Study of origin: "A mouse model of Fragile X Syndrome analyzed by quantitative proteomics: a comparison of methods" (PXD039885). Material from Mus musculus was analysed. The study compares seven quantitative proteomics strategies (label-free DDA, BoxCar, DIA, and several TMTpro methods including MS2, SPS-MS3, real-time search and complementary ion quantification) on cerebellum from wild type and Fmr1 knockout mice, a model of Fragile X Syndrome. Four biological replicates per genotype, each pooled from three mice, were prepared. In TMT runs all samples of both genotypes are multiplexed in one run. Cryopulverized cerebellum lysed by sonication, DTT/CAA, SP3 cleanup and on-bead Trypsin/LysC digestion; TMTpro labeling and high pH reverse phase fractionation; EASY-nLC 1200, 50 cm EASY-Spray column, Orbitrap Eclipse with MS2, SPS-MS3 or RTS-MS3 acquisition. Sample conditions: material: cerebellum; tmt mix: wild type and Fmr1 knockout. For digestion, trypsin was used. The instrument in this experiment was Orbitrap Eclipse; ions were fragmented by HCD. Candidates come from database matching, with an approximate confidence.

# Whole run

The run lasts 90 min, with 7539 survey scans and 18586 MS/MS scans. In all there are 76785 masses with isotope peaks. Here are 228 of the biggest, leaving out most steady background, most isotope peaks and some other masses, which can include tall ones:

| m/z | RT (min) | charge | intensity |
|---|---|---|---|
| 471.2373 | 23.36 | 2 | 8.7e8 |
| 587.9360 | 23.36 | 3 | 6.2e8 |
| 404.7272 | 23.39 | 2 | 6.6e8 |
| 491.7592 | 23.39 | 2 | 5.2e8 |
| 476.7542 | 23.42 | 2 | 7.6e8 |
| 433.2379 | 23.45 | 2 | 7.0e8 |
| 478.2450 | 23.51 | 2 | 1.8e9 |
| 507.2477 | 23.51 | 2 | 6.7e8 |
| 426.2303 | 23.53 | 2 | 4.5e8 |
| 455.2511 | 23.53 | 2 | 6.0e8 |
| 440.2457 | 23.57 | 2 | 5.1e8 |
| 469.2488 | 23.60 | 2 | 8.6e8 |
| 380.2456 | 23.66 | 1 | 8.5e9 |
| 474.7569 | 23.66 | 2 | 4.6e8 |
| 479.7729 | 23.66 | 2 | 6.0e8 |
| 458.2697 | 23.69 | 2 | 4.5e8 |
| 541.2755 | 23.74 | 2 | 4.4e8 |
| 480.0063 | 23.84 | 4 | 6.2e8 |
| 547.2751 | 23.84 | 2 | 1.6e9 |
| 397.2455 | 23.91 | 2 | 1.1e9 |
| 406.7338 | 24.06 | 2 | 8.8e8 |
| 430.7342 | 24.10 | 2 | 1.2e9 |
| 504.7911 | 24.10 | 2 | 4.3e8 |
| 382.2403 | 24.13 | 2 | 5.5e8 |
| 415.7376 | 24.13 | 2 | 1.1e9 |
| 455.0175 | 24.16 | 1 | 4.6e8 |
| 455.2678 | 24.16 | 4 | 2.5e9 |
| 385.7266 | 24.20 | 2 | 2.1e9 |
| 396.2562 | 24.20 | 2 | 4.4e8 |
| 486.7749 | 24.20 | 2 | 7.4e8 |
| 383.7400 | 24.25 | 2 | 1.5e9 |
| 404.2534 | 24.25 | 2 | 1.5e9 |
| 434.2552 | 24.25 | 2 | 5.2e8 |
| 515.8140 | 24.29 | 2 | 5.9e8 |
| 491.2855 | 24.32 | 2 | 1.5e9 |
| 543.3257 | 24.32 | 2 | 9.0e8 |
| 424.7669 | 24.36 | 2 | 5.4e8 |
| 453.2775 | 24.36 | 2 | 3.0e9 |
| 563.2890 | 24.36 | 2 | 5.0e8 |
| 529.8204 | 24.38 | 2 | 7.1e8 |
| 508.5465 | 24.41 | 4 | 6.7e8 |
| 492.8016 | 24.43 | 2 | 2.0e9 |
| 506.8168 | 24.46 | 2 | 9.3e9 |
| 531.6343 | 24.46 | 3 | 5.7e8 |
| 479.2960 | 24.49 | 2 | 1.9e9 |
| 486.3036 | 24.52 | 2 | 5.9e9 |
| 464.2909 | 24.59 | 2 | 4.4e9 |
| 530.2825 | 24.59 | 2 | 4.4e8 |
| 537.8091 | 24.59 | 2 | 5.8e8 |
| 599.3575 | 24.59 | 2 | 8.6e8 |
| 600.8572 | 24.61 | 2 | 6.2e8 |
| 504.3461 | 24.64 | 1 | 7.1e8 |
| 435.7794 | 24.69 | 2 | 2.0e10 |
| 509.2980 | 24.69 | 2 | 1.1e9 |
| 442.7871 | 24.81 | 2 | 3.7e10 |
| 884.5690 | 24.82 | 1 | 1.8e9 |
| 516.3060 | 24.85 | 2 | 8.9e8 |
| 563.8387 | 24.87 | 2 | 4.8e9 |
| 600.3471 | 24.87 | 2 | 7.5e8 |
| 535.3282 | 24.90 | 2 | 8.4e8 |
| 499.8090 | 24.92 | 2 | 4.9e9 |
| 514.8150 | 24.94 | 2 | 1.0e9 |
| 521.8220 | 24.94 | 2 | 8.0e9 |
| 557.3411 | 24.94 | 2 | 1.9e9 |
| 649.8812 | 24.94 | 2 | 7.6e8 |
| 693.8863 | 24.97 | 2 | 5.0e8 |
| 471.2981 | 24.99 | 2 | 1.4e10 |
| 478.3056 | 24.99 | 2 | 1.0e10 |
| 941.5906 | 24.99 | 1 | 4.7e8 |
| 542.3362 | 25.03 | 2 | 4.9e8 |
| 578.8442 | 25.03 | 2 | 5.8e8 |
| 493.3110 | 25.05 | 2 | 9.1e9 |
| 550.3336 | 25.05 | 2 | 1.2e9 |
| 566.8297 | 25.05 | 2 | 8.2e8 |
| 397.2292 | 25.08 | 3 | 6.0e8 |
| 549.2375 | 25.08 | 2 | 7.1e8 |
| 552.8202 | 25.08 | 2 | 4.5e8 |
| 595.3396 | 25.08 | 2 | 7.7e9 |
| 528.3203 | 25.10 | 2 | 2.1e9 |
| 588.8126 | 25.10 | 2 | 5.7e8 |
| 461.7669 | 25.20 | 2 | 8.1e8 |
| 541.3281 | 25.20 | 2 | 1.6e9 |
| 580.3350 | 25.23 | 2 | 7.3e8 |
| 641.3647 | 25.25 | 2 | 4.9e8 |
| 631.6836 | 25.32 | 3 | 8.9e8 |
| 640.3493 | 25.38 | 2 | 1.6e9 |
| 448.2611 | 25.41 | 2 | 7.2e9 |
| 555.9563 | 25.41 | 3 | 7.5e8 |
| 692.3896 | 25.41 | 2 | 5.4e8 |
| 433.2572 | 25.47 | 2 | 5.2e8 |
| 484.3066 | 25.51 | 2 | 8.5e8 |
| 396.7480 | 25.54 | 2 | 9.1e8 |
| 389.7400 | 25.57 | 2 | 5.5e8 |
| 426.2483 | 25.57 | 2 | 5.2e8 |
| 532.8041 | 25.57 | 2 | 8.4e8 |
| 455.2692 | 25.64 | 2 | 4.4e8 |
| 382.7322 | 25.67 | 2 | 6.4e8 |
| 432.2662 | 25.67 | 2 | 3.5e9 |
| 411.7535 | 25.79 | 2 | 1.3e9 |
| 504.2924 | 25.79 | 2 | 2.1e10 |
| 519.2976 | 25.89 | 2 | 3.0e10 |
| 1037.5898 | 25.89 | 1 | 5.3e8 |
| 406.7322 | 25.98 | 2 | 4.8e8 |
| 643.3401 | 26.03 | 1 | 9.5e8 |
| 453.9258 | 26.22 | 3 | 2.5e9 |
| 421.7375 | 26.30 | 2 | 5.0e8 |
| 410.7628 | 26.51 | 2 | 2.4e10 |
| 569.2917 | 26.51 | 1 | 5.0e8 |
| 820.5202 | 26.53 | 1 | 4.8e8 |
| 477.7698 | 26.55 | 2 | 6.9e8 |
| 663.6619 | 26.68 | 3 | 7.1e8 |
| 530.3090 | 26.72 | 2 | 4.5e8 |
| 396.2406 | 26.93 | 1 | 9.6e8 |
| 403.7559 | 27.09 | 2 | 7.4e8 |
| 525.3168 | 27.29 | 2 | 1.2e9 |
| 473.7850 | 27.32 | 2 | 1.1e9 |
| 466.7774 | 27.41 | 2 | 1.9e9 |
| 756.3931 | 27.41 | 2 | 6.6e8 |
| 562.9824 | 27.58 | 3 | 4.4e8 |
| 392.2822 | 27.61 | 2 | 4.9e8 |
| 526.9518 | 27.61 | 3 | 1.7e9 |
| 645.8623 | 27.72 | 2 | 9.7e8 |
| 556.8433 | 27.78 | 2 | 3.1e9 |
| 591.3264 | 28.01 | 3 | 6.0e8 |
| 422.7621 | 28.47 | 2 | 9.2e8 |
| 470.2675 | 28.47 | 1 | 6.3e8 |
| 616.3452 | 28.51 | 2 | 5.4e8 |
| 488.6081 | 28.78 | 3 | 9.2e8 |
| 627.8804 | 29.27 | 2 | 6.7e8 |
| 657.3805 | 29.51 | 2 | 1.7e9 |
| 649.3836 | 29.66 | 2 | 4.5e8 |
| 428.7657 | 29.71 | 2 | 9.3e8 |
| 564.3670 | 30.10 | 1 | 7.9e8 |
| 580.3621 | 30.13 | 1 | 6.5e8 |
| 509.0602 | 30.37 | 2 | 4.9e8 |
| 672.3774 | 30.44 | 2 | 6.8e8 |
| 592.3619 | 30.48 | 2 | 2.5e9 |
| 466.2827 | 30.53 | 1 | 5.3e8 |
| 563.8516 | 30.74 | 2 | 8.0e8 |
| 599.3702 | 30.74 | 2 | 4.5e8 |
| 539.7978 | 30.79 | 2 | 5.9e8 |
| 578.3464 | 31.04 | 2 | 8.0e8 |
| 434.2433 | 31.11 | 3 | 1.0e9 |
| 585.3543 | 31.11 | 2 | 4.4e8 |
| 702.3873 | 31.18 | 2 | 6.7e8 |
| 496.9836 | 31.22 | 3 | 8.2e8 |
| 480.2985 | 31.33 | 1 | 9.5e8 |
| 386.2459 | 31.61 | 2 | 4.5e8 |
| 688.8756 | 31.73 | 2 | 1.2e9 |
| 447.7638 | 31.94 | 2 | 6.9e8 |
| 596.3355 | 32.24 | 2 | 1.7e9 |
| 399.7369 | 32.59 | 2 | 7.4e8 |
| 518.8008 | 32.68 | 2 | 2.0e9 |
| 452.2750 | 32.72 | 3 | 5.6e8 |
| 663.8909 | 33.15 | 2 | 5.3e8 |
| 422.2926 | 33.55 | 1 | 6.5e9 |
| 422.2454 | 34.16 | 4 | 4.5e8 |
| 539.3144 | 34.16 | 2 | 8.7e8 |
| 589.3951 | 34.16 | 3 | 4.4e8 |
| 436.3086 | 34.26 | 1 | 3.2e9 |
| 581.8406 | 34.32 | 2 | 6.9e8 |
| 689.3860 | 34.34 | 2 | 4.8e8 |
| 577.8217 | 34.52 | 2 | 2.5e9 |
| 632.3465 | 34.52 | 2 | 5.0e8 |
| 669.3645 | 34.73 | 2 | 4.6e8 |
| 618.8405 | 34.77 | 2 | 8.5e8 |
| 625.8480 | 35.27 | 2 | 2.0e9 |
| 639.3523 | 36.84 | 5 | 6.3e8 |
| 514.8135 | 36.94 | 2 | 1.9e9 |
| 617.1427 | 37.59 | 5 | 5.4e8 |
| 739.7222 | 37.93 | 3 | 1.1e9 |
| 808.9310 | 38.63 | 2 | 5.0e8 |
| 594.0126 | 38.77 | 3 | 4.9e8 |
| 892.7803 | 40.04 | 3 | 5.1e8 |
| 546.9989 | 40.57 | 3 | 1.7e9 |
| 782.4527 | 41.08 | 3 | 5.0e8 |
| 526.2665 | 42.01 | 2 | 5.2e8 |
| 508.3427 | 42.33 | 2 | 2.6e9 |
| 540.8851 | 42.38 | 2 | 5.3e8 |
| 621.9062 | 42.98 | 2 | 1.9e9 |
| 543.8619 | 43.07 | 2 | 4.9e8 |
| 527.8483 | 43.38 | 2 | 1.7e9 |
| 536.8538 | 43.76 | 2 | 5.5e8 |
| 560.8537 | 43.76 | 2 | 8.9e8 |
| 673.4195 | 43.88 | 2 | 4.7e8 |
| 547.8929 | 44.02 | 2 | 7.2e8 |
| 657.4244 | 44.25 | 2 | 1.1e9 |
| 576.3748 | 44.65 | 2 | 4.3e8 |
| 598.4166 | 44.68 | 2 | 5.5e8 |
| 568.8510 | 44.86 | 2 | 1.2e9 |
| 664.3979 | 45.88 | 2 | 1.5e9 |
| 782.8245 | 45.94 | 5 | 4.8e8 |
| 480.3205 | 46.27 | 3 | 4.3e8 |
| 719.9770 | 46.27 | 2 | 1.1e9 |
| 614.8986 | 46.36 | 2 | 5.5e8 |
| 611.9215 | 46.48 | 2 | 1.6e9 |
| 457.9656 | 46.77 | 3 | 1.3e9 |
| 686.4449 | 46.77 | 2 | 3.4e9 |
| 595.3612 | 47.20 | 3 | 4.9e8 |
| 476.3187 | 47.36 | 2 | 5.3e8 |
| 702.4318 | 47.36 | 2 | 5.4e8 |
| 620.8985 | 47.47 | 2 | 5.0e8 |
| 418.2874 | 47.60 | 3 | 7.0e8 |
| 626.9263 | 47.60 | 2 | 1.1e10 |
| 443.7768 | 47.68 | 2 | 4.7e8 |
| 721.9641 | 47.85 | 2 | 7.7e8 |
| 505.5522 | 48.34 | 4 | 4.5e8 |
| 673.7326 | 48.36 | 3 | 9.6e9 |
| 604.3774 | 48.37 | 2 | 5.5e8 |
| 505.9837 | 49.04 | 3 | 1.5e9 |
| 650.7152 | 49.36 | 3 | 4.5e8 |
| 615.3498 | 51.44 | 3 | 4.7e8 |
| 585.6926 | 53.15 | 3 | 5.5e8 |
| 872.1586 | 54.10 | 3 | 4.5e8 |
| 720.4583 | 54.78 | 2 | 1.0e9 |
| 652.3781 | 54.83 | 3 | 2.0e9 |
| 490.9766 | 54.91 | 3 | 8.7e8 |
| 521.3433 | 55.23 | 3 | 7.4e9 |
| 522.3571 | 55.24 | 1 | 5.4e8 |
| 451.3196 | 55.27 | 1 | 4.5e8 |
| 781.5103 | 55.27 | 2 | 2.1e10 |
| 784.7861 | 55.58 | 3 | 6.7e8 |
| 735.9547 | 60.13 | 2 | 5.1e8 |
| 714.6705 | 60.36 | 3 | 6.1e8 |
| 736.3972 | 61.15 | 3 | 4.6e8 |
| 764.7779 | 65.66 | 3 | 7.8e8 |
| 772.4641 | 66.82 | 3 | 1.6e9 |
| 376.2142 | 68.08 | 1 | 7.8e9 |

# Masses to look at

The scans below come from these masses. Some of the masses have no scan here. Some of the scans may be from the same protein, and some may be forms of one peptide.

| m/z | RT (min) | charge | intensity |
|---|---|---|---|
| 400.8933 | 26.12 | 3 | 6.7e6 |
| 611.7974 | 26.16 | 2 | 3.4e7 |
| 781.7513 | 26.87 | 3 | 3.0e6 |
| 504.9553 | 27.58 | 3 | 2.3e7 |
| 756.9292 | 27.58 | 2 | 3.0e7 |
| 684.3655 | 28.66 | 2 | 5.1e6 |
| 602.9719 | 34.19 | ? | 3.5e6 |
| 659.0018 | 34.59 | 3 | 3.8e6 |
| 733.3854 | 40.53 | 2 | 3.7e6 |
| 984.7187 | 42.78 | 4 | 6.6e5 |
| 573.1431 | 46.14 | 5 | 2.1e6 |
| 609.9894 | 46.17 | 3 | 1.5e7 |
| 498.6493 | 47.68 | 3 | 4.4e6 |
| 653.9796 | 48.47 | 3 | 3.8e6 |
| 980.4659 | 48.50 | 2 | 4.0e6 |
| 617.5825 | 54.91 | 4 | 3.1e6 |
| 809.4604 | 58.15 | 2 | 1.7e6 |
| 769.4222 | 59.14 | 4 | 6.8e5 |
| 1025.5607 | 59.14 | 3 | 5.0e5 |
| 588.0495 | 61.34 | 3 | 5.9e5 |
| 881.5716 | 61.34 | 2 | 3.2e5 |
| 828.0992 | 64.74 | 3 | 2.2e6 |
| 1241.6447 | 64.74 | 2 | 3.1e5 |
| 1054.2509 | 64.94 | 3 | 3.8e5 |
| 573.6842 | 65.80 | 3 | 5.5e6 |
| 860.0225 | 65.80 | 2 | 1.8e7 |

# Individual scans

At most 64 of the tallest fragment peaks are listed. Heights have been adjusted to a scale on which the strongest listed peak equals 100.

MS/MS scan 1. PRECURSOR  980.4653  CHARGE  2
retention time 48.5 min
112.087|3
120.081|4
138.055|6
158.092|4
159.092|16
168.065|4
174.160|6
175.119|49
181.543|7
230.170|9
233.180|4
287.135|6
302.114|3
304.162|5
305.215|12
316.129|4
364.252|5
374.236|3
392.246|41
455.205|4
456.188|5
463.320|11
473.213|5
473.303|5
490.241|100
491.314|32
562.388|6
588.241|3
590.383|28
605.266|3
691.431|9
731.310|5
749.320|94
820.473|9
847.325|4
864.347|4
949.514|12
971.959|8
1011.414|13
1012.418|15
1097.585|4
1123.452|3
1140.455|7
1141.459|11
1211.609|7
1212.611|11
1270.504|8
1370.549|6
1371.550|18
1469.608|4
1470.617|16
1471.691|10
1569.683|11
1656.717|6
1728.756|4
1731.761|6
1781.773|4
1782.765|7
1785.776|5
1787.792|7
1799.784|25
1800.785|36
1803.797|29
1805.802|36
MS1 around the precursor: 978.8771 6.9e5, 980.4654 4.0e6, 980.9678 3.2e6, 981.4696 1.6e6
Suggested sequence: (+304.21)-SVVTEEFN(+0.98)GSDWER (firm, 99%)
Source protein: Centromere protein V (Cenpv, Q9CXS4)
Fragment ions: 175.119 -> y1, 304.162 -> y2, 490.241 -> y3, 605.266 -> y4, 749.320 -> y6, 864.347 -> y7, 1011.414 -> y8, 1140.455 -> y9, 1370.549 -> y11, 1469.608 -> y12, 392.246 -> b1, 491.314 -> b2, 590.383 -> b3, 691.431 -> b4, 820.473 -> b5, 949.514 -> b6, 1211.609 -> b8, 158.092 -> y1-NH3, 287.135 -> y2-NH3, 473.213 -> y3-NH3, 588.241 -> y4-NH3, 731.310 -> y6-H2O, 847.325 -> y7-NH3, 473.303 -> b2-H2O, 364.252 -> a1, 463.320 -> a2, 562.388 -> a3, 971.959 -> parent-NH3(2+), 302.114 -> internal-DW, 316.129 -> internal-WE, 112.087 -> immonium R-NH3, 120.081 -> immonium F, 159.092 -> immonium W, 305.215 -> tag ion, 1012.418 -> y8 M+1

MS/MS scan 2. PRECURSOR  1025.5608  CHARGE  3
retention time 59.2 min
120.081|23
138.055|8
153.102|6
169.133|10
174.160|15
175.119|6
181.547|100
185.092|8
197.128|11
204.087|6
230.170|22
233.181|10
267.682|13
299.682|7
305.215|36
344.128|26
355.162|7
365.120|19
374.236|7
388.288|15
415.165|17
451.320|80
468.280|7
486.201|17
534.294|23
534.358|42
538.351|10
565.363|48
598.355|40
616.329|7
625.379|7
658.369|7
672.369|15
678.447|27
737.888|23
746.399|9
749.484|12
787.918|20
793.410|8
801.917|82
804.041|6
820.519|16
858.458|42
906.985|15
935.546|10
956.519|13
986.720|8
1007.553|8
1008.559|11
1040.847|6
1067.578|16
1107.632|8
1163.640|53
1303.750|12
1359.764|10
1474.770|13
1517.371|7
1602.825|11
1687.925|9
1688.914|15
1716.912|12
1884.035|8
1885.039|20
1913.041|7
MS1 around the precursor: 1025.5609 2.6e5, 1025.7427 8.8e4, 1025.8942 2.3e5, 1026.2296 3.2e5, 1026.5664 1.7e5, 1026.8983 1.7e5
Suggested sequence: (+304.21)-YTQRVDYIMQLPVPMDAALNK(+304.21) (firm, 99%)
Source protein: Ubiquitin carboxyl-terminal hydrolase 5 (Usp5, P56399)
Fragment ions: 451.320 -> y1, 565.363 -> y2, 678.447 -> y3, 749.484 -> y4, 820.519 -> y5, 935.546 -> y6, 1163.640 -> y8, 1359.764 -> y10, 468.280 -> b1, 1067.578 -> b6, 534.294 -> b6(2+), 672.369 -> b8(2+), 1474.770 -> b9, 737.888 -> b9(2+), 1602.825 -> b10, 801.917 -> b10(2+), 858.458 -> b11(2+), 906.985 -> b12(2+), 956.519 -> b13(2+), 793.410 -> b10-NH3(2+), 169.133 -> internal-PV-CO, 197.128 -> internal-PV, 344.128 -> internal-PMD, 415.165 -> internal-PMDA, 486.201 -> internal-PMDAA, 305.215 -> tag ion

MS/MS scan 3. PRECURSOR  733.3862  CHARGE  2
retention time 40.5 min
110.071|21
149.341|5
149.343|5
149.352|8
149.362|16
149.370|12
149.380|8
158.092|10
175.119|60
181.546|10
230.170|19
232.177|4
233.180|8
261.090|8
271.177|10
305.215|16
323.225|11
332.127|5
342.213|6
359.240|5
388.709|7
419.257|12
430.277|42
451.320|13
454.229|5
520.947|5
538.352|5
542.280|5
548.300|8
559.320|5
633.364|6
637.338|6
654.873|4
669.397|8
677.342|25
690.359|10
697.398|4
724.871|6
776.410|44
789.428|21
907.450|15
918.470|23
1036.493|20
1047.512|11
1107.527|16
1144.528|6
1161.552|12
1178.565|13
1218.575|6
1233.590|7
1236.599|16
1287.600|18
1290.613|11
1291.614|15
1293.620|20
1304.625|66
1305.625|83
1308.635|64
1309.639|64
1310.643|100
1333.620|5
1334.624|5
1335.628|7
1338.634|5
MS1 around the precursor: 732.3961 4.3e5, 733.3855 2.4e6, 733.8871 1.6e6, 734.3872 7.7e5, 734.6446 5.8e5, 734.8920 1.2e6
Suggested sequence: (+304.21)-NEEVMEAALR (firm, 99%)
Source protein: Diacylglycerol kinase theta (Dgkq, Q6P5E8)
Fragment ions: 175.119 -> y1, 359.240 -> y3, 430.277 -> y4, 559.320 -> y5, 690.359 -> y6, 789.428 -> y7, 918.470 -> y8, 1047.512 -> y9, 419.257 -> b1, 548.300 -> b2, 677.342 -> b3, 776.410 -> b4, 907.450 -> b5, 1036.493 -> b6, 1107.527 -> b7, 1178.565 -> b8, 158.092 -> y1-NH3, 271.177 -> y2-NH3, 342.213 -> y3-NH3, 724.871 -> parent-NH3(2+), 332.127 -> internal-MEA, 305.215 -> tag ion

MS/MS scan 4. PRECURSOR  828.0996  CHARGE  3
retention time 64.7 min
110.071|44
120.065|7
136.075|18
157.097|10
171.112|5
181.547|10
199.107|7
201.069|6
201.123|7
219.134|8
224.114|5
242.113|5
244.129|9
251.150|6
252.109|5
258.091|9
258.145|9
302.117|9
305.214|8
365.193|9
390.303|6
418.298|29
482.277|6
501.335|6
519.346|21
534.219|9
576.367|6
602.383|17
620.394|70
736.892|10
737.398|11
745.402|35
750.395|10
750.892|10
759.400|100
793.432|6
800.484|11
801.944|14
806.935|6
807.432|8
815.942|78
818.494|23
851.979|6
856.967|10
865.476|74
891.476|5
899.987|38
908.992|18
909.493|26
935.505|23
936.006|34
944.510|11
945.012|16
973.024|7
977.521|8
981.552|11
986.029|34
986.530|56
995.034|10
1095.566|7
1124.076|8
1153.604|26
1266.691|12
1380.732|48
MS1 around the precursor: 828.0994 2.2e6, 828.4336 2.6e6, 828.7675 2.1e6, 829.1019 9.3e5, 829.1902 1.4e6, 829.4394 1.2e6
Suggested sequence: (+304.21)-LTTPTYGDLNHLVSATMSGVT (firm, 99%)
Source protein: Tubulin beta-4A chain (Tubb4a, Q9D6F9) (or a close relative)
Fragment ions: 120.065 -> y1, 219.134 -> y2, 418.298 -> b1, 519.346 -> b2, 620.394 -> b3, 818.494 -> b5, 981.552 -> b6, 1153.604 -> b8, 1266.691 -> b9, 1380.732 -> b10, 759.400 -> b11(2+), 815.942 -> b12(2+), 865.476 -> b13(2+), 908.992 -> b14(2+), 944.510 -> b15(2+), 995.034 -> b16(2+), 201.123 -> y2-H2O, 258.145 -> y3-H2O, 501.335 -> b2-H2O, 602.383 -> b3-H2O, 800.484 -> b5-H2O, 750.395 -> b11-H2O(2+), 750.892 -> b11-NH3(2+), 806.935 -> b12-H2O(2+), 807.432 -> b12-NH3(2+), 856.967 -> b13-NH3(2+), 899.987 -> b14-H2O(2+), 935.505 -> b15-H2O(2+), 986.029 -> b16-H2O(2+), 1095.566 -> b18-NH3(2+), 1124.076 -> b19-NH3(2+), 390.303 -> a1, 157.097 -> internal-GV, 171.112 -> internal-TP-CO, 199.107 -> internal-TP, 224.114 -> internal-NH-CO, 244.129 -> internal-SGV, 251.150 -> internal-HL, 252.109 -> internal-NH, 365.193 -> internal-LNH, 534.219 -> internal-PTYGD, 110.071 -> immonium H, 136.075 -> immonium Y, 305.214 -> tag ion, 909.493 -> b14(2+) M+1, 936.006 -> b15-H2O(2+) M+1, 945.012 -> b15(2+) M+1, 986.530 -> b16-H2O(2+) M+1

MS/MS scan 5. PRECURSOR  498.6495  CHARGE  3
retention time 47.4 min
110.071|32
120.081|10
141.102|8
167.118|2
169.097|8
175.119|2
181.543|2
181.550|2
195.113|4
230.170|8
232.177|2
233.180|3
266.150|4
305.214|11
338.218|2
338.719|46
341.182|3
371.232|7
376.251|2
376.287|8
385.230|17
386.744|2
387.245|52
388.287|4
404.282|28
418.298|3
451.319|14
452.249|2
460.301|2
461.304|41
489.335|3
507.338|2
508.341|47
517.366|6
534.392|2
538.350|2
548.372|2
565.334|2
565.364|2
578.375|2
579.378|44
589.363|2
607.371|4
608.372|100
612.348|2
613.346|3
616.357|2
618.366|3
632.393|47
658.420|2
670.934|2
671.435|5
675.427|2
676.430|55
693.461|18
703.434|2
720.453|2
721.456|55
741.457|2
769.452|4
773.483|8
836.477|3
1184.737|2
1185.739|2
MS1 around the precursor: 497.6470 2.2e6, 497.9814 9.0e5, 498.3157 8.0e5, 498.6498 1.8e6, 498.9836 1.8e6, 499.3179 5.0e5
Suggested sequence: (+304.21)-VGFLPPAGK(+304.21) (firm, 99%)
Source protein: Acylamino-acid-releasing enzyme (Apeh, Q8R146)
Fragment ions: 451.319 -> y1, 508.341 -> y2, 579.378 -> y3, 676.430 -> y4, 338.719 -> y4(2+), 773.483 -> y5, 387.245 -> y5(2+), 404.282 -> b1, 461.304 -> b2, 608.372 -> b3, 721.456 -> b4, 658.420 -> y4-H2O, 376.287 -> a1, 693.461 -> a4, 141.102 -> internal-PA-CO, 167.118 -> internal-PP-CO, 169.097 -> internal-PA, 195.113 -> internal-PP, 266.150 -> internal-PPA, 120.081 -> immonium F, 305.214 -> tag ion

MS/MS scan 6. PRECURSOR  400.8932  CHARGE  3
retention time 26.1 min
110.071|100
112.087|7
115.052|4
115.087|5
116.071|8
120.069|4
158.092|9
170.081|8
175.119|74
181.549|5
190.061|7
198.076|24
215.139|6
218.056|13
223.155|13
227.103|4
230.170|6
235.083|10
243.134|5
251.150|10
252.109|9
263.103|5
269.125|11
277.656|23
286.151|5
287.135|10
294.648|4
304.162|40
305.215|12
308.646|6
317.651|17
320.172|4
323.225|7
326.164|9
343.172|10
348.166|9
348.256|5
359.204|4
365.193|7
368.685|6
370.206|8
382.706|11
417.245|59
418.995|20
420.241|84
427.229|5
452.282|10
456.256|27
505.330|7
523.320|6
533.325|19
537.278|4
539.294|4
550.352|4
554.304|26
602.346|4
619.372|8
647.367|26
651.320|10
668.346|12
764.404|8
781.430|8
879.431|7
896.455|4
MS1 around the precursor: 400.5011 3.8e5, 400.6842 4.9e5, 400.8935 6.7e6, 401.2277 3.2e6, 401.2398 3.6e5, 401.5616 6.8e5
Suggested sequence: (+304.21)-DLNHIER (firm, 99%)
Source protein: Inter-alpha-trypsin inhibitor heavy chain H5 (Itih5, Q8BJD1)
Fragment ions: 175.119 -> y1, 304.162 -> y2, 417.245 -> y3, 554.304 -> y4, 277.656 -> y4(2+), 668.346 -> y5, 781.430 -> y6, 420.241 -> b1, 533.325 -> b2, 647.367 -> b3, 158.092 -> y1-NH3, 286.151 -> y2-H2O, 287.135 -> y2-NH3, 537.278 -> y4-NH3, 651.320 -> y5-NH3, 326.164 -> y5-NH3(2+), 764.404 -> y6-NH3, 382.706 -> y6-NH3(2+), 505.330 -> a2, 619.372 -> a3, 215.139 -> internal-IE-CO, 223.155 -> internal-HI-CO, 243.134 -> internal-IE, 251.150 -> internal-HI, 252.109 -> internal-NH, 365.193 -> internal-LNH, 110.071 -> immonium H, 112.087 -> immonium R-NH3, 305.215 -> tag ion

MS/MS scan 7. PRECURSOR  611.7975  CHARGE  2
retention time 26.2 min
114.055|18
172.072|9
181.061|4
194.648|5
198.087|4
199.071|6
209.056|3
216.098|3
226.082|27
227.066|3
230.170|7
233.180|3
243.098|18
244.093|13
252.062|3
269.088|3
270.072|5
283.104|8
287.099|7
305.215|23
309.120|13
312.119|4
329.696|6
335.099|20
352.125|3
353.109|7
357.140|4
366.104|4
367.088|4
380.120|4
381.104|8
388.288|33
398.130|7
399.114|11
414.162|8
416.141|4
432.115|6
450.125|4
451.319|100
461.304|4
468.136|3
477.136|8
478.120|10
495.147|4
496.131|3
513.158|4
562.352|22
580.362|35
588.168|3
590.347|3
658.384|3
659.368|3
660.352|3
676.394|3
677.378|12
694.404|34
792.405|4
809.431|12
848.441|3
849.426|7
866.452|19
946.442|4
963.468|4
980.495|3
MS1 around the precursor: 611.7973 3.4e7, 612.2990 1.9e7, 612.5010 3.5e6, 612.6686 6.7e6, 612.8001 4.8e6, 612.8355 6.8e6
Suggested sequence: (+42.01)-AENGDNEK(+304.21) (firm, 99%)
Source protein: Lupus La protein homolog (Ssb, P32067)
Fragment ions: 451.319 -> y1, 580.362 -> y2, 694.404 -> y3, 809.431 -> y4, 866.452 -> y5, 980.495 -> y6, 114.055 -> b1, 243.098 -> b2, 357.140 -> b3, 414.162 -> b4, 562.352 -> y2-H2O, 676.394 -> y3-H2O, 677.378 -> y3-NH3, 792.405 -> y4-NH3, 848.441 -> y5-H2O, 849.426 -> y5-NH3, 963.468 -> y6-NH3, 172.072 -> internal-NG, 216.098 -> internal-EN-CO, 226.082 -> internal-EN-H2O, 244.093 -> internal-EN, 287.099 -> internal-NGD, 416.141 -> internal-ENGD, 305.215 -> tag ion

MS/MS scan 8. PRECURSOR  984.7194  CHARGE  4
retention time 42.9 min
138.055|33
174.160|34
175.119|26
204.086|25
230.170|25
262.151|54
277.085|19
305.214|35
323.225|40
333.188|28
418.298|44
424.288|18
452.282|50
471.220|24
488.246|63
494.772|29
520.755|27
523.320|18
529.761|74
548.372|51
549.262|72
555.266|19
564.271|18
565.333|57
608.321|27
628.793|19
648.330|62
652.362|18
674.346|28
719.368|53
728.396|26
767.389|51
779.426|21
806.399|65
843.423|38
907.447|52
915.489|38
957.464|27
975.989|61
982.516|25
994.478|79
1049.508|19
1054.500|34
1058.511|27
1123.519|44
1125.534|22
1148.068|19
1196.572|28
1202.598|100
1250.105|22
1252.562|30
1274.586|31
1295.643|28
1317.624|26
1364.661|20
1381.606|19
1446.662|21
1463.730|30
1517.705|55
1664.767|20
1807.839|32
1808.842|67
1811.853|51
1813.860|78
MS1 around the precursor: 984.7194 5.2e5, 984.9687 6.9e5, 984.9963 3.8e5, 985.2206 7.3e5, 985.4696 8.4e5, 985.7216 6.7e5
Suggested sequence: (+304.21)-LM(+15.99)YDNTSEVTGK(+304.21)EDSIM(+15.99)EEESTSAVSEASR (firm, 99%)
Source protein: E3 ubiquitin-protein ligase UBR1 (Ubr1, O70481)
Fragment ions: 175.119 -> y1, 262.151 -> y2, 333.188 -> y3, 549.262 -> y5, 648.330 -> y6, 719.368 -> y7, 806.399 -> y8, 907.447 -> y9, 994.478 -> y10, 1123.519 -> y11, 1252.562 -> y12, 1381.606 -> y13, 418.298 -> b1, 565.333 -> b2, 728.396 -> b3, 843.423 -> b4, 957.464 -> b5, 1058.511 -> b6, 1274.586 -> b8, 982.516 -> b12(2+), 1148.068 -> b15(2+), 1664.767 -> y16-CH4SO, 779.426 -> b4-CH4SO, 305.214 -> tag ion

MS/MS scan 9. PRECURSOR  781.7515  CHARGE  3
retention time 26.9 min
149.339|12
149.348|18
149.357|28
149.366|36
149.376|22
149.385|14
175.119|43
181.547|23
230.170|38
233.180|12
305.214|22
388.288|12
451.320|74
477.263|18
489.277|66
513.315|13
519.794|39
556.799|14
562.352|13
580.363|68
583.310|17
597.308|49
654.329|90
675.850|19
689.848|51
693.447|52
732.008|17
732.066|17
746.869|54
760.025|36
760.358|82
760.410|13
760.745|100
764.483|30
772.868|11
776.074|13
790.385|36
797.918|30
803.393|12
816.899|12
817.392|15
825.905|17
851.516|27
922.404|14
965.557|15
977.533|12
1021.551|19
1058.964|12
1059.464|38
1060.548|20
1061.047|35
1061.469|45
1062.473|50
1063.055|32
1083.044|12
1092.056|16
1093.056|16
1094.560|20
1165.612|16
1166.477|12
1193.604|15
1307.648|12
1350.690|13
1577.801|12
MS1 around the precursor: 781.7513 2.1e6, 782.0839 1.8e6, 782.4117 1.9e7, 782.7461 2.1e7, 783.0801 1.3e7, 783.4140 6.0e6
Suggested sequence: (+304.21)-RTETANSENANSALEK(+304.21) (firm, 99%)
Source protein: BEN domain-containing protein 6 (Bend6, Q6PFX2)
Fragment ions: 451.320 -> y1, 580.363 -> y2, 693.447 -> y3, 764.483 -> y4, 851.516 -> y5, 965.557 -> y6, 977.533 -> b6, 1193.604 -> b8, 597.308 -> b8(2+), 1307.648 -> b9, 654.329 -> b9(2+), 689.848 -> b10(2+), 746.869 -> b11(2+), 790.385 -> b12(2+), 825.905 -> b13(2+), 562.352 -> y2-H2O, 816.899 -> b13-H2O(2+), 817.392 -> b13-NH3(2+), 1165.612 -> a8, 776.074 -> parent-NH3(3+), 305.214 -> tag ion

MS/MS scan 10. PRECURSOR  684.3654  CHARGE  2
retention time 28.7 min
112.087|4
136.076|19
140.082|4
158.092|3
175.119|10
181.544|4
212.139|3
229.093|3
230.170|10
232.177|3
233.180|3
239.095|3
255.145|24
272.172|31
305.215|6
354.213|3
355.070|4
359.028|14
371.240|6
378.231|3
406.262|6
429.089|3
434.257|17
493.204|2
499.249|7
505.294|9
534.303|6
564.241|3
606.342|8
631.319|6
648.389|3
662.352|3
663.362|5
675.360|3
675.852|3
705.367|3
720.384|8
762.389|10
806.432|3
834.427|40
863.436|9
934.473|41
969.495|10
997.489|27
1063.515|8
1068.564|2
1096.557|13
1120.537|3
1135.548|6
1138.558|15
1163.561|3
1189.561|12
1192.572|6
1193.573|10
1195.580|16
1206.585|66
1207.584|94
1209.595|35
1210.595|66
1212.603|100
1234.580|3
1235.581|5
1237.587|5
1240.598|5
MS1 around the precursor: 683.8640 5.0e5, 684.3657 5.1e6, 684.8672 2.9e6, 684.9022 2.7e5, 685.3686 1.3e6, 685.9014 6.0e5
Suggested sequence: (+304.21)-EATGGNYVPR (firm, 99%)
Source protein: Tubulin beta-4A chain (Tubb4a, Q9D6F9)
Fragment ions: 175.119 -> y1, 272.172 -> y2, 371.240 -> y3, 534.303 -> y4, 705.367 -> y6, 762.389 -> y7, 863.436 -> y8, 934.473 -> y9, 434.257 -> b1, 505.294 -> b2, 606.342 -> b3, 663.362 -> b4, 720.384 -> b5, 834.427 -> b6, 997.489 -> b7, 1096.557 -> b8, 158.092 -> y1-NH3, 255.145 -> y2-NH3, 354.213 -> y3-NH3, 631.319 -> y5-NH3, 406.262 -> a1, 806.432 -> a6, 969.495 -> a7, 1068.564 -> a8, 675.360 -> parent-H2O(2+), 675.852 -> parent-NH3(2+), 229.093 -> internal-GGN, 112.087 -> immonium R-NH3, 136.076 -> immonium Y, 305.215 -> tag ion

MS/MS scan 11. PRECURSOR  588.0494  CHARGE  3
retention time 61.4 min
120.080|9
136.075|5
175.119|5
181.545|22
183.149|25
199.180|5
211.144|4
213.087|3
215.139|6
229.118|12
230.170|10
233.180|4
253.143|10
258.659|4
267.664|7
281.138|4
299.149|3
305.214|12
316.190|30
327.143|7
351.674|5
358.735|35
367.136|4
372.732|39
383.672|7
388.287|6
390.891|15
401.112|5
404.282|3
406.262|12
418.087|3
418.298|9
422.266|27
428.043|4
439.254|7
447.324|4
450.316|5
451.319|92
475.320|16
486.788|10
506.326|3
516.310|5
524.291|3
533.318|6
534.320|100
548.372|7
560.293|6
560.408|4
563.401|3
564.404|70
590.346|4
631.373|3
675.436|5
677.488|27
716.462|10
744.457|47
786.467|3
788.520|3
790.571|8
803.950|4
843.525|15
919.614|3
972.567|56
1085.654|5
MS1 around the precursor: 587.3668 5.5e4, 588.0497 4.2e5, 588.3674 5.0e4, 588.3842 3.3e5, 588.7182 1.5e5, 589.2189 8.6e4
Suggested sequence: (+304.21)-TQPIVEILLK(+304.21) (firm, 99%)
Source protein: Calcium-binding protein 39-like (Cab39l, Q9DB16)
Fragment ions: 451.319 -> y1, 564.404 -> y2, 677.488 -> y3, 790.571 -> y4, 919.614 -> y5, 406.262 -> b1, 534.320 -> b2, 631.373 -> b3, 744.457 -> b4, 843.525 -> b5, 972.567 -> b6, 1085.654 -> b7, 516.310 -> b2-H2O, 506.326 -> a2, 716.462 -> a4, 183.149 -> internal-PI-CO, 211.144 -> internal-PI, 229.118 -> internal-VE, 439.254 -> internal-PIVE, 305.214 -> tag ion

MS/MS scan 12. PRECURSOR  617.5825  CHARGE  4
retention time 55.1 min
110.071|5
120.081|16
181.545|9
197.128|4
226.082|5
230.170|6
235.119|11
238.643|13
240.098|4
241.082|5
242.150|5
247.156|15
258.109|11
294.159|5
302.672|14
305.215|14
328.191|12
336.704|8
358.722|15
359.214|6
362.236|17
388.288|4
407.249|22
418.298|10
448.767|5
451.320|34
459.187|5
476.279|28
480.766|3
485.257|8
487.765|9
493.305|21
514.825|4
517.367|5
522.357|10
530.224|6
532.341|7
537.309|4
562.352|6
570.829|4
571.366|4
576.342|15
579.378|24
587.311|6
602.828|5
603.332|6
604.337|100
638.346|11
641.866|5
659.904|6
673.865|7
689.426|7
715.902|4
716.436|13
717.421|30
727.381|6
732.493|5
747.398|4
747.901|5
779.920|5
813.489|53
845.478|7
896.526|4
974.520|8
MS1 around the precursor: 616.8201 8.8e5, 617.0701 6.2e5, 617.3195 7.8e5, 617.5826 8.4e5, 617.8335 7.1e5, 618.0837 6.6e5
Suggested sequence: (+304.21)-GNQLQEFAAMLM(+15.99)PHQK(+304.21) (good, 95%)
Source protein: COP9 signalosome complex subunit 4 (Cops4, O88544)
Fragment ions: 451.320 -> y1, 579.378 -> y2, 716.436 -> y3, 358.722 -> y3(2+), 813.489 -> y4, 407.249 -> y4(2+), 480.766 -> y5(2+), 537.309 -> y6(2+), 602.828 -> y7(2+), 638.346 -> y8(2+), 673.865 -> y9(2+), 747.398 -> y10(2+), 362.236 -> b1, 476.279 -> b2, 604.337 -> b3, 717.421 -> b4, 845.478 -> b5, 974.520 -> b6, 562.352 -> y2-NH3, 896.526 -> y5-CH4SO, 448.767 -> y5-CH4SO(2+), 570.829 -> y7-CH4SO(2+), 641.866 -> y9-CH4SO(2+), 587.311 -> b3-NH3, 576.342 -> a3, 689.426 -> a4, 235.119 -> internal-PH, 240.098 -> internal-QE-H2O, 242.150 -> internal-QL, 258.109 -> internal-QE, 110.071 -> immonium H, 120.081 -> immonium F, 305.215 -> tag ion, 603.332 -> y7(2+) M+1, 747.901 -> y10(2+) M+1

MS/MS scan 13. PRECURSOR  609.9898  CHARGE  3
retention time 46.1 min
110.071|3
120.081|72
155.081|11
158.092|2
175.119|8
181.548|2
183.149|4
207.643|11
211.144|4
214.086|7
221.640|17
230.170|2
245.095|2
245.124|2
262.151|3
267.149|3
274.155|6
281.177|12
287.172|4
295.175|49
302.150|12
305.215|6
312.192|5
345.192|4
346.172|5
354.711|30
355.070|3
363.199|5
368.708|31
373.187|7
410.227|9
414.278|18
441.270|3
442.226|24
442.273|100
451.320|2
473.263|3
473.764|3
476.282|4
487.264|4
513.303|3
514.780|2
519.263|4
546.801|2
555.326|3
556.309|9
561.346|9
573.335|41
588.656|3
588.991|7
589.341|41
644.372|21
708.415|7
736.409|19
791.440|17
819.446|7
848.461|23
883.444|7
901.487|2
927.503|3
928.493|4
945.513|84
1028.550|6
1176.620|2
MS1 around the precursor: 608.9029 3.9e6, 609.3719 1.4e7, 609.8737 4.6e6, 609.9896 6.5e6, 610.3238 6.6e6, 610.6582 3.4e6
Suggested sequence: (+304.21)-HFFM(+15.99)PGFAPLTSR (firm, 99%)
Source protein: Tubulin beta-4A chain (Tubb4a, Q9D6F9) (or a close relative)
Fragment ions: 175.119 -> y1, 262.151 -> y2, 363.199 -> y3, 476.282 -> y4, 573.335 -> y5, 287.172 -> y5(2+), 644.372 -> y6, 791.440 -> y7, 848.461 -> y8, 945.513 -> y9, 473.263 -> y9(2+), 442.273 -> b1, 221.640 -> b1(2+), 589.341 -> b2, 295.175 -> b2(2+), 736.409 -> b3, 368.708 -> b3(2+), 883.444 -> b4, 442.226 -> b4(2+), 519.263 -> b6(2+), 158.092 -> y1-NH3, 245.124 -> y2-NH3, 345.192 -> y3-H2O, 346.172 -> y3-NH3, 555.326 -> y5-H2O, 556.309 -> y5-NH3, 927.503 -> y9-H2O, 928.493 -> y9-NH3, 1028.550 -> y10-CH4SO, 819.446 -> b4-CH4SO, 414.278 -> a1, 561.346 -> a2, 708.415 -> a3, 588.656 -> parent-CH4SO(3+), 155.081 -> internal-PG, 183.149 -> internal-PL-CO, 211.144 -> internal-PL, 245.095 -> internal-M(+15.99)P, 302.150 -> internal-PGF, 312.192 -> internal-PLT, 373.187 -> internal-PGFA, 110.071 -> immonium H, 120.081 -> immonium F, 305.215 -> tag ion, 473.764 -> y9(2+) M+1

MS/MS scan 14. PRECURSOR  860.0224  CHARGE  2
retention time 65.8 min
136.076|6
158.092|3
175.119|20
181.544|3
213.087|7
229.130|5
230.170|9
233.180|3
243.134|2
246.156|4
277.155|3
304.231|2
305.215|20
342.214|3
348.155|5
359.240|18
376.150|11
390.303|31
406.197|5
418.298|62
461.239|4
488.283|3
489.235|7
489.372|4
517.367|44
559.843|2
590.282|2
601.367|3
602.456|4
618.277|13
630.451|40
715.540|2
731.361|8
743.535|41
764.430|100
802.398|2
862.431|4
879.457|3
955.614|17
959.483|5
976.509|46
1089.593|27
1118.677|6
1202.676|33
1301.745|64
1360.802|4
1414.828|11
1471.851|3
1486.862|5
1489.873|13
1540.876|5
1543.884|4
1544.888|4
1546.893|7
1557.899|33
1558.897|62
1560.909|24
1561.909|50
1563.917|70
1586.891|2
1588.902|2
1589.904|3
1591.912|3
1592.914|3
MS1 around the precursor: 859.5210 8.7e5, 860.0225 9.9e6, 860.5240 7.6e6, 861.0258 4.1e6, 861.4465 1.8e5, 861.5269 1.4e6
Suggested sequence: (+304.21)-IVILPDYLEIAR (firm, 99%)
Source protein: Ubiquitin carboxyl-terminal hydrolase 5 (Usp5, P56399)
Fragment ions: 175.119 -> y1, 246.156 -> y2, 359.240 -> y3, 488.283 -> y4, 601.367 -> y5, 764.430 -> y6, 879.457 -> y7, 976.509 -> y8, 1089.593 -> y9, 1202.676 -> y10, 1301.745 -> y11, 418.298 -> b1, 517.367 -> b2, 630.451 -> b3, 743.535 -> b4, 955.614 -> b6, 1118.677 -> b7, 1360.802 -> b9, 158.092 -> y1-NH3, 229.130 -> y2-NH3, 342.214 -> y3-NH3, 862.431 -> y7-NH3, 959.483 -> y8-NH3, 390.303 -> a1, 489.372 -> a2, 602.456 -> a3, 715.540 -> a4, 213.087 -> internal-PD, 243.134 -> internal-LE, 277.155 -> internal-YL, 376.150 -> internal-PDY, 406.197 -> internal-YLE, 489.235 -> internal-LPDY, 618.277 -> internal-PDYLE, 731.361 -> internal-PDYLEI, 136.076 -> immonium Y, 305.215 -> tag ion

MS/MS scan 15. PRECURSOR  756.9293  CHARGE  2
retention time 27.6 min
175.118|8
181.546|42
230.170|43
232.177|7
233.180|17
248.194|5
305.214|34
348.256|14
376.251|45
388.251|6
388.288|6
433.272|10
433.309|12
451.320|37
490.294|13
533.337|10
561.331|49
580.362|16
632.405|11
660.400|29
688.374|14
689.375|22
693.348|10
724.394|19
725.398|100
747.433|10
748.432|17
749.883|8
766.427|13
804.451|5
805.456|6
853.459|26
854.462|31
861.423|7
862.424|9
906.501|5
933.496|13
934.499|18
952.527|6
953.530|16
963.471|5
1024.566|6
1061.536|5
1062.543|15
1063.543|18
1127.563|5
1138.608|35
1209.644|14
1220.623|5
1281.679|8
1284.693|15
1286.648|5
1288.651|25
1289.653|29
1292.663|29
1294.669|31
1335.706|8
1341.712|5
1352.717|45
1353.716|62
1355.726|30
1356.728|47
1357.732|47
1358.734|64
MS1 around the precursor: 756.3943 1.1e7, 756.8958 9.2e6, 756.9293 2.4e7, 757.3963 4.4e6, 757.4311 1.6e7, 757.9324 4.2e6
Suggested sequence: (+304.21)-AGGAVSGEEK(+304.21) (firm, 99%)
Source protein: Acylamino-acid-releasing enzyme (Apeh, Q8R146)
Fragment ions: 451.320 -> y1, 580.362 -> y2, 766.427 -> y4, 853.459 -> y5, 952.527 -> y6, 376.251 -> b1, 433.272 -> b2, 490.294 -> b3, 561.331 -> b4, 660.400 -> b5, 747.433 -> b6, 804.451 -> b7, 933.496 -> b8, 1062.543 -> b9, 433.309 -> y1-H2O, 348.256 -> a1, 533.337 -> a4, 632.405 -> a5, 305.214 -> tag ion, 1063.543 -> b9 M+1

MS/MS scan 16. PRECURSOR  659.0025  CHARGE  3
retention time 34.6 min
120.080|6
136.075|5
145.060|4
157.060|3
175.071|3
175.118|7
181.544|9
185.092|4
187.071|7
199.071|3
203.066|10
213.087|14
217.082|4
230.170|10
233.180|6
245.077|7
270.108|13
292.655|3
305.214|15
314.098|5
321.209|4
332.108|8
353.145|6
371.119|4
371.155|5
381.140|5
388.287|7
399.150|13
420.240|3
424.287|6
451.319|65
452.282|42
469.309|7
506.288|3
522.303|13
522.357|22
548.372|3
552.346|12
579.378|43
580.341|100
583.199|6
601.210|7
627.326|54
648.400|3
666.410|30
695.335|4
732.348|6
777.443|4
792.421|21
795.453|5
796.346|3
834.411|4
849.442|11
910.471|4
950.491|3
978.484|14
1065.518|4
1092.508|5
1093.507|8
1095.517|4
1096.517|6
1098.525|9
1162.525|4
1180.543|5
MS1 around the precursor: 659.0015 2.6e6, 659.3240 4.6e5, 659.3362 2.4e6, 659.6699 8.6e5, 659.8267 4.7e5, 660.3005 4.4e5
Suggested sequence: (+304.21)-FQPDGESDESGAK(+304.21) (firm, 99%)
Source protein: Pumilio homolog 3 (Pum3, Q8BKS9)
Fragment ions: 451.319 -> y1, 522.357 -> y2, 579.378 -> y3, 666.410 -> y4, 795.453 -> y5, 910.471 -> y6, 452.282 -> b1, 580.341 -> b2, 792.421 -> b4, 849.442 -> b5, 978.484 -> b6, 1065.518 -> b7, 1180.543 -> b8, 648.400 -> y4-H2O, 777.443 -> y5-H2O, 1162.525 -> b8-H2O, 424.287 -> a1, 552.346 -> a2, 950.491 -> a6, 145.060 -> internal-SG, 175.071 -> internal-SD-CO, 185.092 -> internal-PD-CO, 187.071 -> internal-GE, 199.071 -> internal-ES-H2O, 203.066 -> internal-SD, 213.087 -> internal-PD, 217.082 -> internal-ES, 245.077 -> internal-DE, 270.108 -> internal-PDG, 314.098 -> internal-ESD-H2O, 332.108 -> internal-ESD, 399.150 -> internal-PDGE, 601.210 -> internal-PDGESD, 120.080 -> immonium F, 305.214 -> tag ion

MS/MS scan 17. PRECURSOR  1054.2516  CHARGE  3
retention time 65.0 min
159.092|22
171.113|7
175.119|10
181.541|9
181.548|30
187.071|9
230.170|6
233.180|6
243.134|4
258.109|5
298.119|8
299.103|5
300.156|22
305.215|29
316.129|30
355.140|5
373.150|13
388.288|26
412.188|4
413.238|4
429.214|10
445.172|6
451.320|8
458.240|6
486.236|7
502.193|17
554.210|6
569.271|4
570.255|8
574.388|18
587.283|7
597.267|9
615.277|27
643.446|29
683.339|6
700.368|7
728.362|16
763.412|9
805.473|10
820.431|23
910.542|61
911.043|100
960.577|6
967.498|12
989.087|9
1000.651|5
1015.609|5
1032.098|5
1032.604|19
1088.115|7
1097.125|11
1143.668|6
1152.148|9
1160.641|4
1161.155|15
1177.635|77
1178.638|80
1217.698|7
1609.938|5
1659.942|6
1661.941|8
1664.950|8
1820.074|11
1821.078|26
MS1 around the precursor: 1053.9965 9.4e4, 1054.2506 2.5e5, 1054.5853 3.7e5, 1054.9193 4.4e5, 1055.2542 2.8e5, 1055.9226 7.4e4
Suggested sequence: IGEWELIQESGVPLK(+304.21)PLFGPGYTGIR (firm, 99%)
Source protein: Ubiquitin carboxyl-terminal hydrolase 5 (Usp5, P56399)
Fragment ions: 175.119 -> y1, 763.412 -> y7, 820.431 -> y8, 967.498 -> y9, 1177.635 -> y11, 1609.938 -> y12, 805.473 -> y12(2+), 1820.074 -> y14, 910.542 -> y14(2+), 1032.098 -> y17(2+), 171.113 -> b2, 300.156 -> b3, 486.236 -> b4, 615.277 -> b5, 728.362 -> b6, 1088.115 -> y18-NH3(2+), 1152.148 -> y19-NH3(2+), 597.267 -> b5-H2O, 458.240 -> a4, 587.283 -> a5, 700.368 -> a6, 355.140 -> internal-GEW-H2O, 373.150 -> internal-GEW, 429.214 -> internal-WEL, 445.172 -> internal-EWE, 502.193 -> internal-GEWE, 643.446 -> internal-PLK(+304.21), 1000.651 -> internal-PLK(+304.21)PLF, 159.092 -> immonium W, 305.215 -> tag ion, 911.043 -> y14(2+) M+1, 1178.638 -> y11 M+1

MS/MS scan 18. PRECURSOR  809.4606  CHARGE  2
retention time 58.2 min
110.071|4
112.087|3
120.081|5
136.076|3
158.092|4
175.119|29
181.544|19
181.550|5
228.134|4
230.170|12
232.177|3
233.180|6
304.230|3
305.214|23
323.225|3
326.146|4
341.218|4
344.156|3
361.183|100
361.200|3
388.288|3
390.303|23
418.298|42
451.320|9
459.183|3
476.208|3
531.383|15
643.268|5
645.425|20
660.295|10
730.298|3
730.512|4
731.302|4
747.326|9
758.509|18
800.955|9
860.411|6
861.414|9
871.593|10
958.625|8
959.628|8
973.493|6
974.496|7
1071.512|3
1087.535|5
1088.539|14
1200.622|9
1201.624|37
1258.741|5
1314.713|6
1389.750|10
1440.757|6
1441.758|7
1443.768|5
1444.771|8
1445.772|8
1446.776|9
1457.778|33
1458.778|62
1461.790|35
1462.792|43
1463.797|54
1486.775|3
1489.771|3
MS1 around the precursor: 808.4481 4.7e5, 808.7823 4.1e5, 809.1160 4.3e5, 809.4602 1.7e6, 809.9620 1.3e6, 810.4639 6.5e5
Suggested sequence: (+304.21)-ILNLLSPSDGER (firm, 99%)
Source protein: General transcription factor IIIC, polypeptide 3 (Gtf3c3, Q3TMP1)
Fragment ions: 175.119 -> y1, 361.183 -> y3, 476.208 -> y4, 660.295 -> y6, 747.326 -> y7, 860.411 -> y8, 973.493 -> y9, 1087.535 -> y10, 1200.622 -> y11, 418.298 -> b1, 531.383 -> b2, 645.425 -> b3, 758.509 -> b4, 871.593 -> b5, 958.625 -> b6, 158.092 -> y1-NH3, 344.156 -> y3-NH3, 459.183 -> y4-NH3, 643.268 -> y6-NH3, 730.298 -> y7-NH3, 390.303 -> a1, 730.512 -> a4, 228.134 -> internal-LN, 341.218 -> internal-LNL, 112.087 -> immonium R-NH3, 305.214 -> tag ion, 959.628 -> b6 M+1, 974.496 -> y9 M+1

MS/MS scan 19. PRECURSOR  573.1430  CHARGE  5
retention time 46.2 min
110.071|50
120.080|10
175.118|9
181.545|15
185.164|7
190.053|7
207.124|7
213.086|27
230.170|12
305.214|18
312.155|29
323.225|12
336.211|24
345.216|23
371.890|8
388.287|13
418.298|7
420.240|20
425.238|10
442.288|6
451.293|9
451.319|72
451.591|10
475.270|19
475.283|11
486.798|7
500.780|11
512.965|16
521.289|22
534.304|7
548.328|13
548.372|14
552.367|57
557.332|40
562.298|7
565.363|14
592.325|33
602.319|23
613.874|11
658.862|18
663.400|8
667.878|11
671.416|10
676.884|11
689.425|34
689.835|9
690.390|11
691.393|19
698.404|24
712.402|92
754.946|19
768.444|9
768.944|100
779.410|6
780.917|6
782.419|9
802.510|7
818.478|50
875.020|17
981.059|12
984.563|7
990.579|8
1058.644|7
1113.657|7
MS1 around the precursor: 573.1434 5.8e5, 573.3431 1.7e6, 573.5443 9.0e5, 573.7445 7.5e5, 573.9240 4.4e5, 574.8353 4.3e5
Suggested sequence: (+304.21)-DTAVHGRPLTALVLPDVLHTK(+304.21) (firm, 99%)
Source protein: Diacylglycerol kinase theta (Dgkq, Q6P5E8)
Fragment ions: 451.319 -> y1, 552.367 -> y2, 689.425 -> y3, 345.216 -> y3(2+), 802.510 -> y4, 451.293 -> y5(2+), 1113.657 -> y7, 557.332 -> y7(2+), 371.890 -> y7(3+), 613.874 -> y8(2+), 420.240 -> b1, 521.289 -> b2, 592.325 -> b3, 691.393 -> b4, 676.884 -> b10(2+), 451.591 -> b10(3+), 712.402 -> b11(2+), 475.270 -> b11(3+), 768.944 -> b12(2+), 512.965 -> b12(3+), 818.478 -> b13(2+), 875.020 -> b14(2+), 981.059 -> b16(2+), 671.416 -> y3-H2O, 336.211 -> y3-H2O(2+), 442.288 -> y5-H2O(2+), 548.328 -> y7-H2O(2+), 667.878 -> b10-H2O(2+), 663.400 -> a4, 213.086 -> internal-PD, 312.155 -> internal-PDV, 425.238 -> internal-VLPD, 562.298 -> internal-PDVLH, 110.071 -> immonium H, 305.214 -> tag ion

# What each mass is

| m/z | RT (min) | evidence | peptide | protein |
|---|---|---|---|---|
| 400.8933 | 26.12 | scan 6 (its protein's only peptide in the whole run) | (+304.21)-DLNHIER | Itih5 (rests on one peptide) |
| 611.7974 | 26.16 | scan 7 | (+42.01)-AENGDNEK(+304.21) | Ssb |
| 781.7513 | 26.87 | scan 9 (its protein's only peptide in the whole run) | (+304.21)-RTETANSENANSALEK(+304.21) | Bend6 (rests on one peptide) |
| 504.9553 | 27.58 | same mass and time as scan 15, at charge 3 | (+304.21)-AGGAVSGEEK(+304.21) | Apeh |
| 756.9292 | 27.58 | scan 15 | (+304.21)-AGGAVSGEEK(+304.21) | Apeh |
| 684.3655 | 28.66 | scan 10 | (+304.21)-EATGGNYVPR | Tubb4a |
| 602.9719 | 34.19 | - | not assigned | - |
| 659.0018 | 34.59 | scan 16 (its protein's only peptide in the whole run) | (+304.21)-FQPDGESDESGAK(+304.21) | Pum3 (rests on one peptide) |
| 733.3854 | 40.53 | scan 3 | (+304.21)-NEEVMEAALR | Dgkq |
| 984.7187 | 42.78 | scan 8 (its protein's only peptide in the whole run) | (+304.21)-LM(+15.99)YDNTSEVTGK(+304.21)EDSIM(+15.99)EEESTSAVSEASR | Ubr1 (rests on one peptide) |
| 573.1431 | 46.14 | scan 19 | (+304.21)-DTAVHGRPLTALVLPDVLHTK(+304.21) | Dgkq |
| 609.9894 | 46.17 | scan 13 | (+304.21)-HFFM(+15.99)PGFAPLTSR | Tubb4a (or a close relative) |
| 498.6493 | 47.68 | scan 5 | (+304.21)-VGFLPPAGK(+304.21) | Apeh |
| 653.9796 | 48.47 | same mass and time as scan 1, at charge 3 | (+304.21)-SVVTEEFN(+0.98)GSDWER | Cenpv |
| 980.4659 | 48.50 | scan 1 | (+304.21)-SVVTEEFN(+0.98)GSDWER | Cenpv |
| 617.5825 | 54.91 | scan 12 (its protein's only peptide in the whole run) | (+304.21)-GNQLQEFAAMLM(+15.99)PHQK(+304.21) | Cops4 (rests on one peptide) |
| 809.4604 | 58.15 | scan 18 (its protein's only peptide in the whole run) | (+304.21)-ILNLLSPSDGER | Gtf3c3 (rests on one peptide) |
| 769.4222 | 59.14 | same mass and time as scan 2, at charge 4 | (+304.21)-YTQRVDYIMQLPVPMDAALNK(+304.21) | Usp5 |
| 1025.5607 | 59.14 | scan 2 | (+304.21)-YTQRVDYIMQLPVPMDAALNK(+304.21) | Usp5 |
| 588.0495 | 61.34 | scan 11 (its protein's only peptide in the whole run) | (+304.21)-TQPIVEILLK(+304.21) | Cab39l (rests on one peptide) |
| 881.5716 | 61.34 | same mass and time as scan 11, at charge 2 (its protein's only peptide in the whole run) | (+304.21)-TQPIVEILLK(+304.21) | Cab39l (rests on one peptide) |
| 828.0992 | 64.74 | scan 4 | (+304.21)-LTTPTYGDLNHLVSATMSGVT | Tubb4a (or a close relative) |
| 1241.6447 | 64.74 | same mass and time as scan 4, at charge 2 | (+304.21)-LTTPTYGDLNHLVSATMSGVT | Tubb4a (or a close relative) |
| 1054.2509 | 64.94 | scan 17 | IGEWELIQESGVPLK(+304.21)PLFGPGYTGIR | Usp5 |
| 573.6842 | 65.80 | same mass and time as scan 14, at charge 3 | (+304.21)-IVILPDYLEIAR | Usp5 |
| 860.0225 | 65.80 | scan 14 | (+304.21)-IVILPDYLEIAR | Usp5 |

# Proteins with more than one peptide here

- Scans 2, 14 and 17: 3 peptides of Ubiquitin carboxyl-terminal hydrolase 5 (Usp5, P56399). These scans cover residues 122-133, 304-329 and 479-499 of its 858 residues.
- Scans 3 and 19: 2 peptides of Diacylglycerol kinase theta (Dgkq, Q6P5E8). These scans cover residues 321-330 and 553-573 of its 934 residues.
- Scans 4, 10 and 13: 3 peptides of Tubulin beta-4A chain (Tubb4a, Q9D6F9). These scans cover residues 53-62, 217-237 and 264-276 of its 444 residues. 2 of the peptides could also come from a close relative.
- Scans 5 and 15: 2 peptides of Acylamino-acid-releasing enzyme (Apeh, Q8R146). These scans cover residues 109-118 and 435-443 of its 732 residues.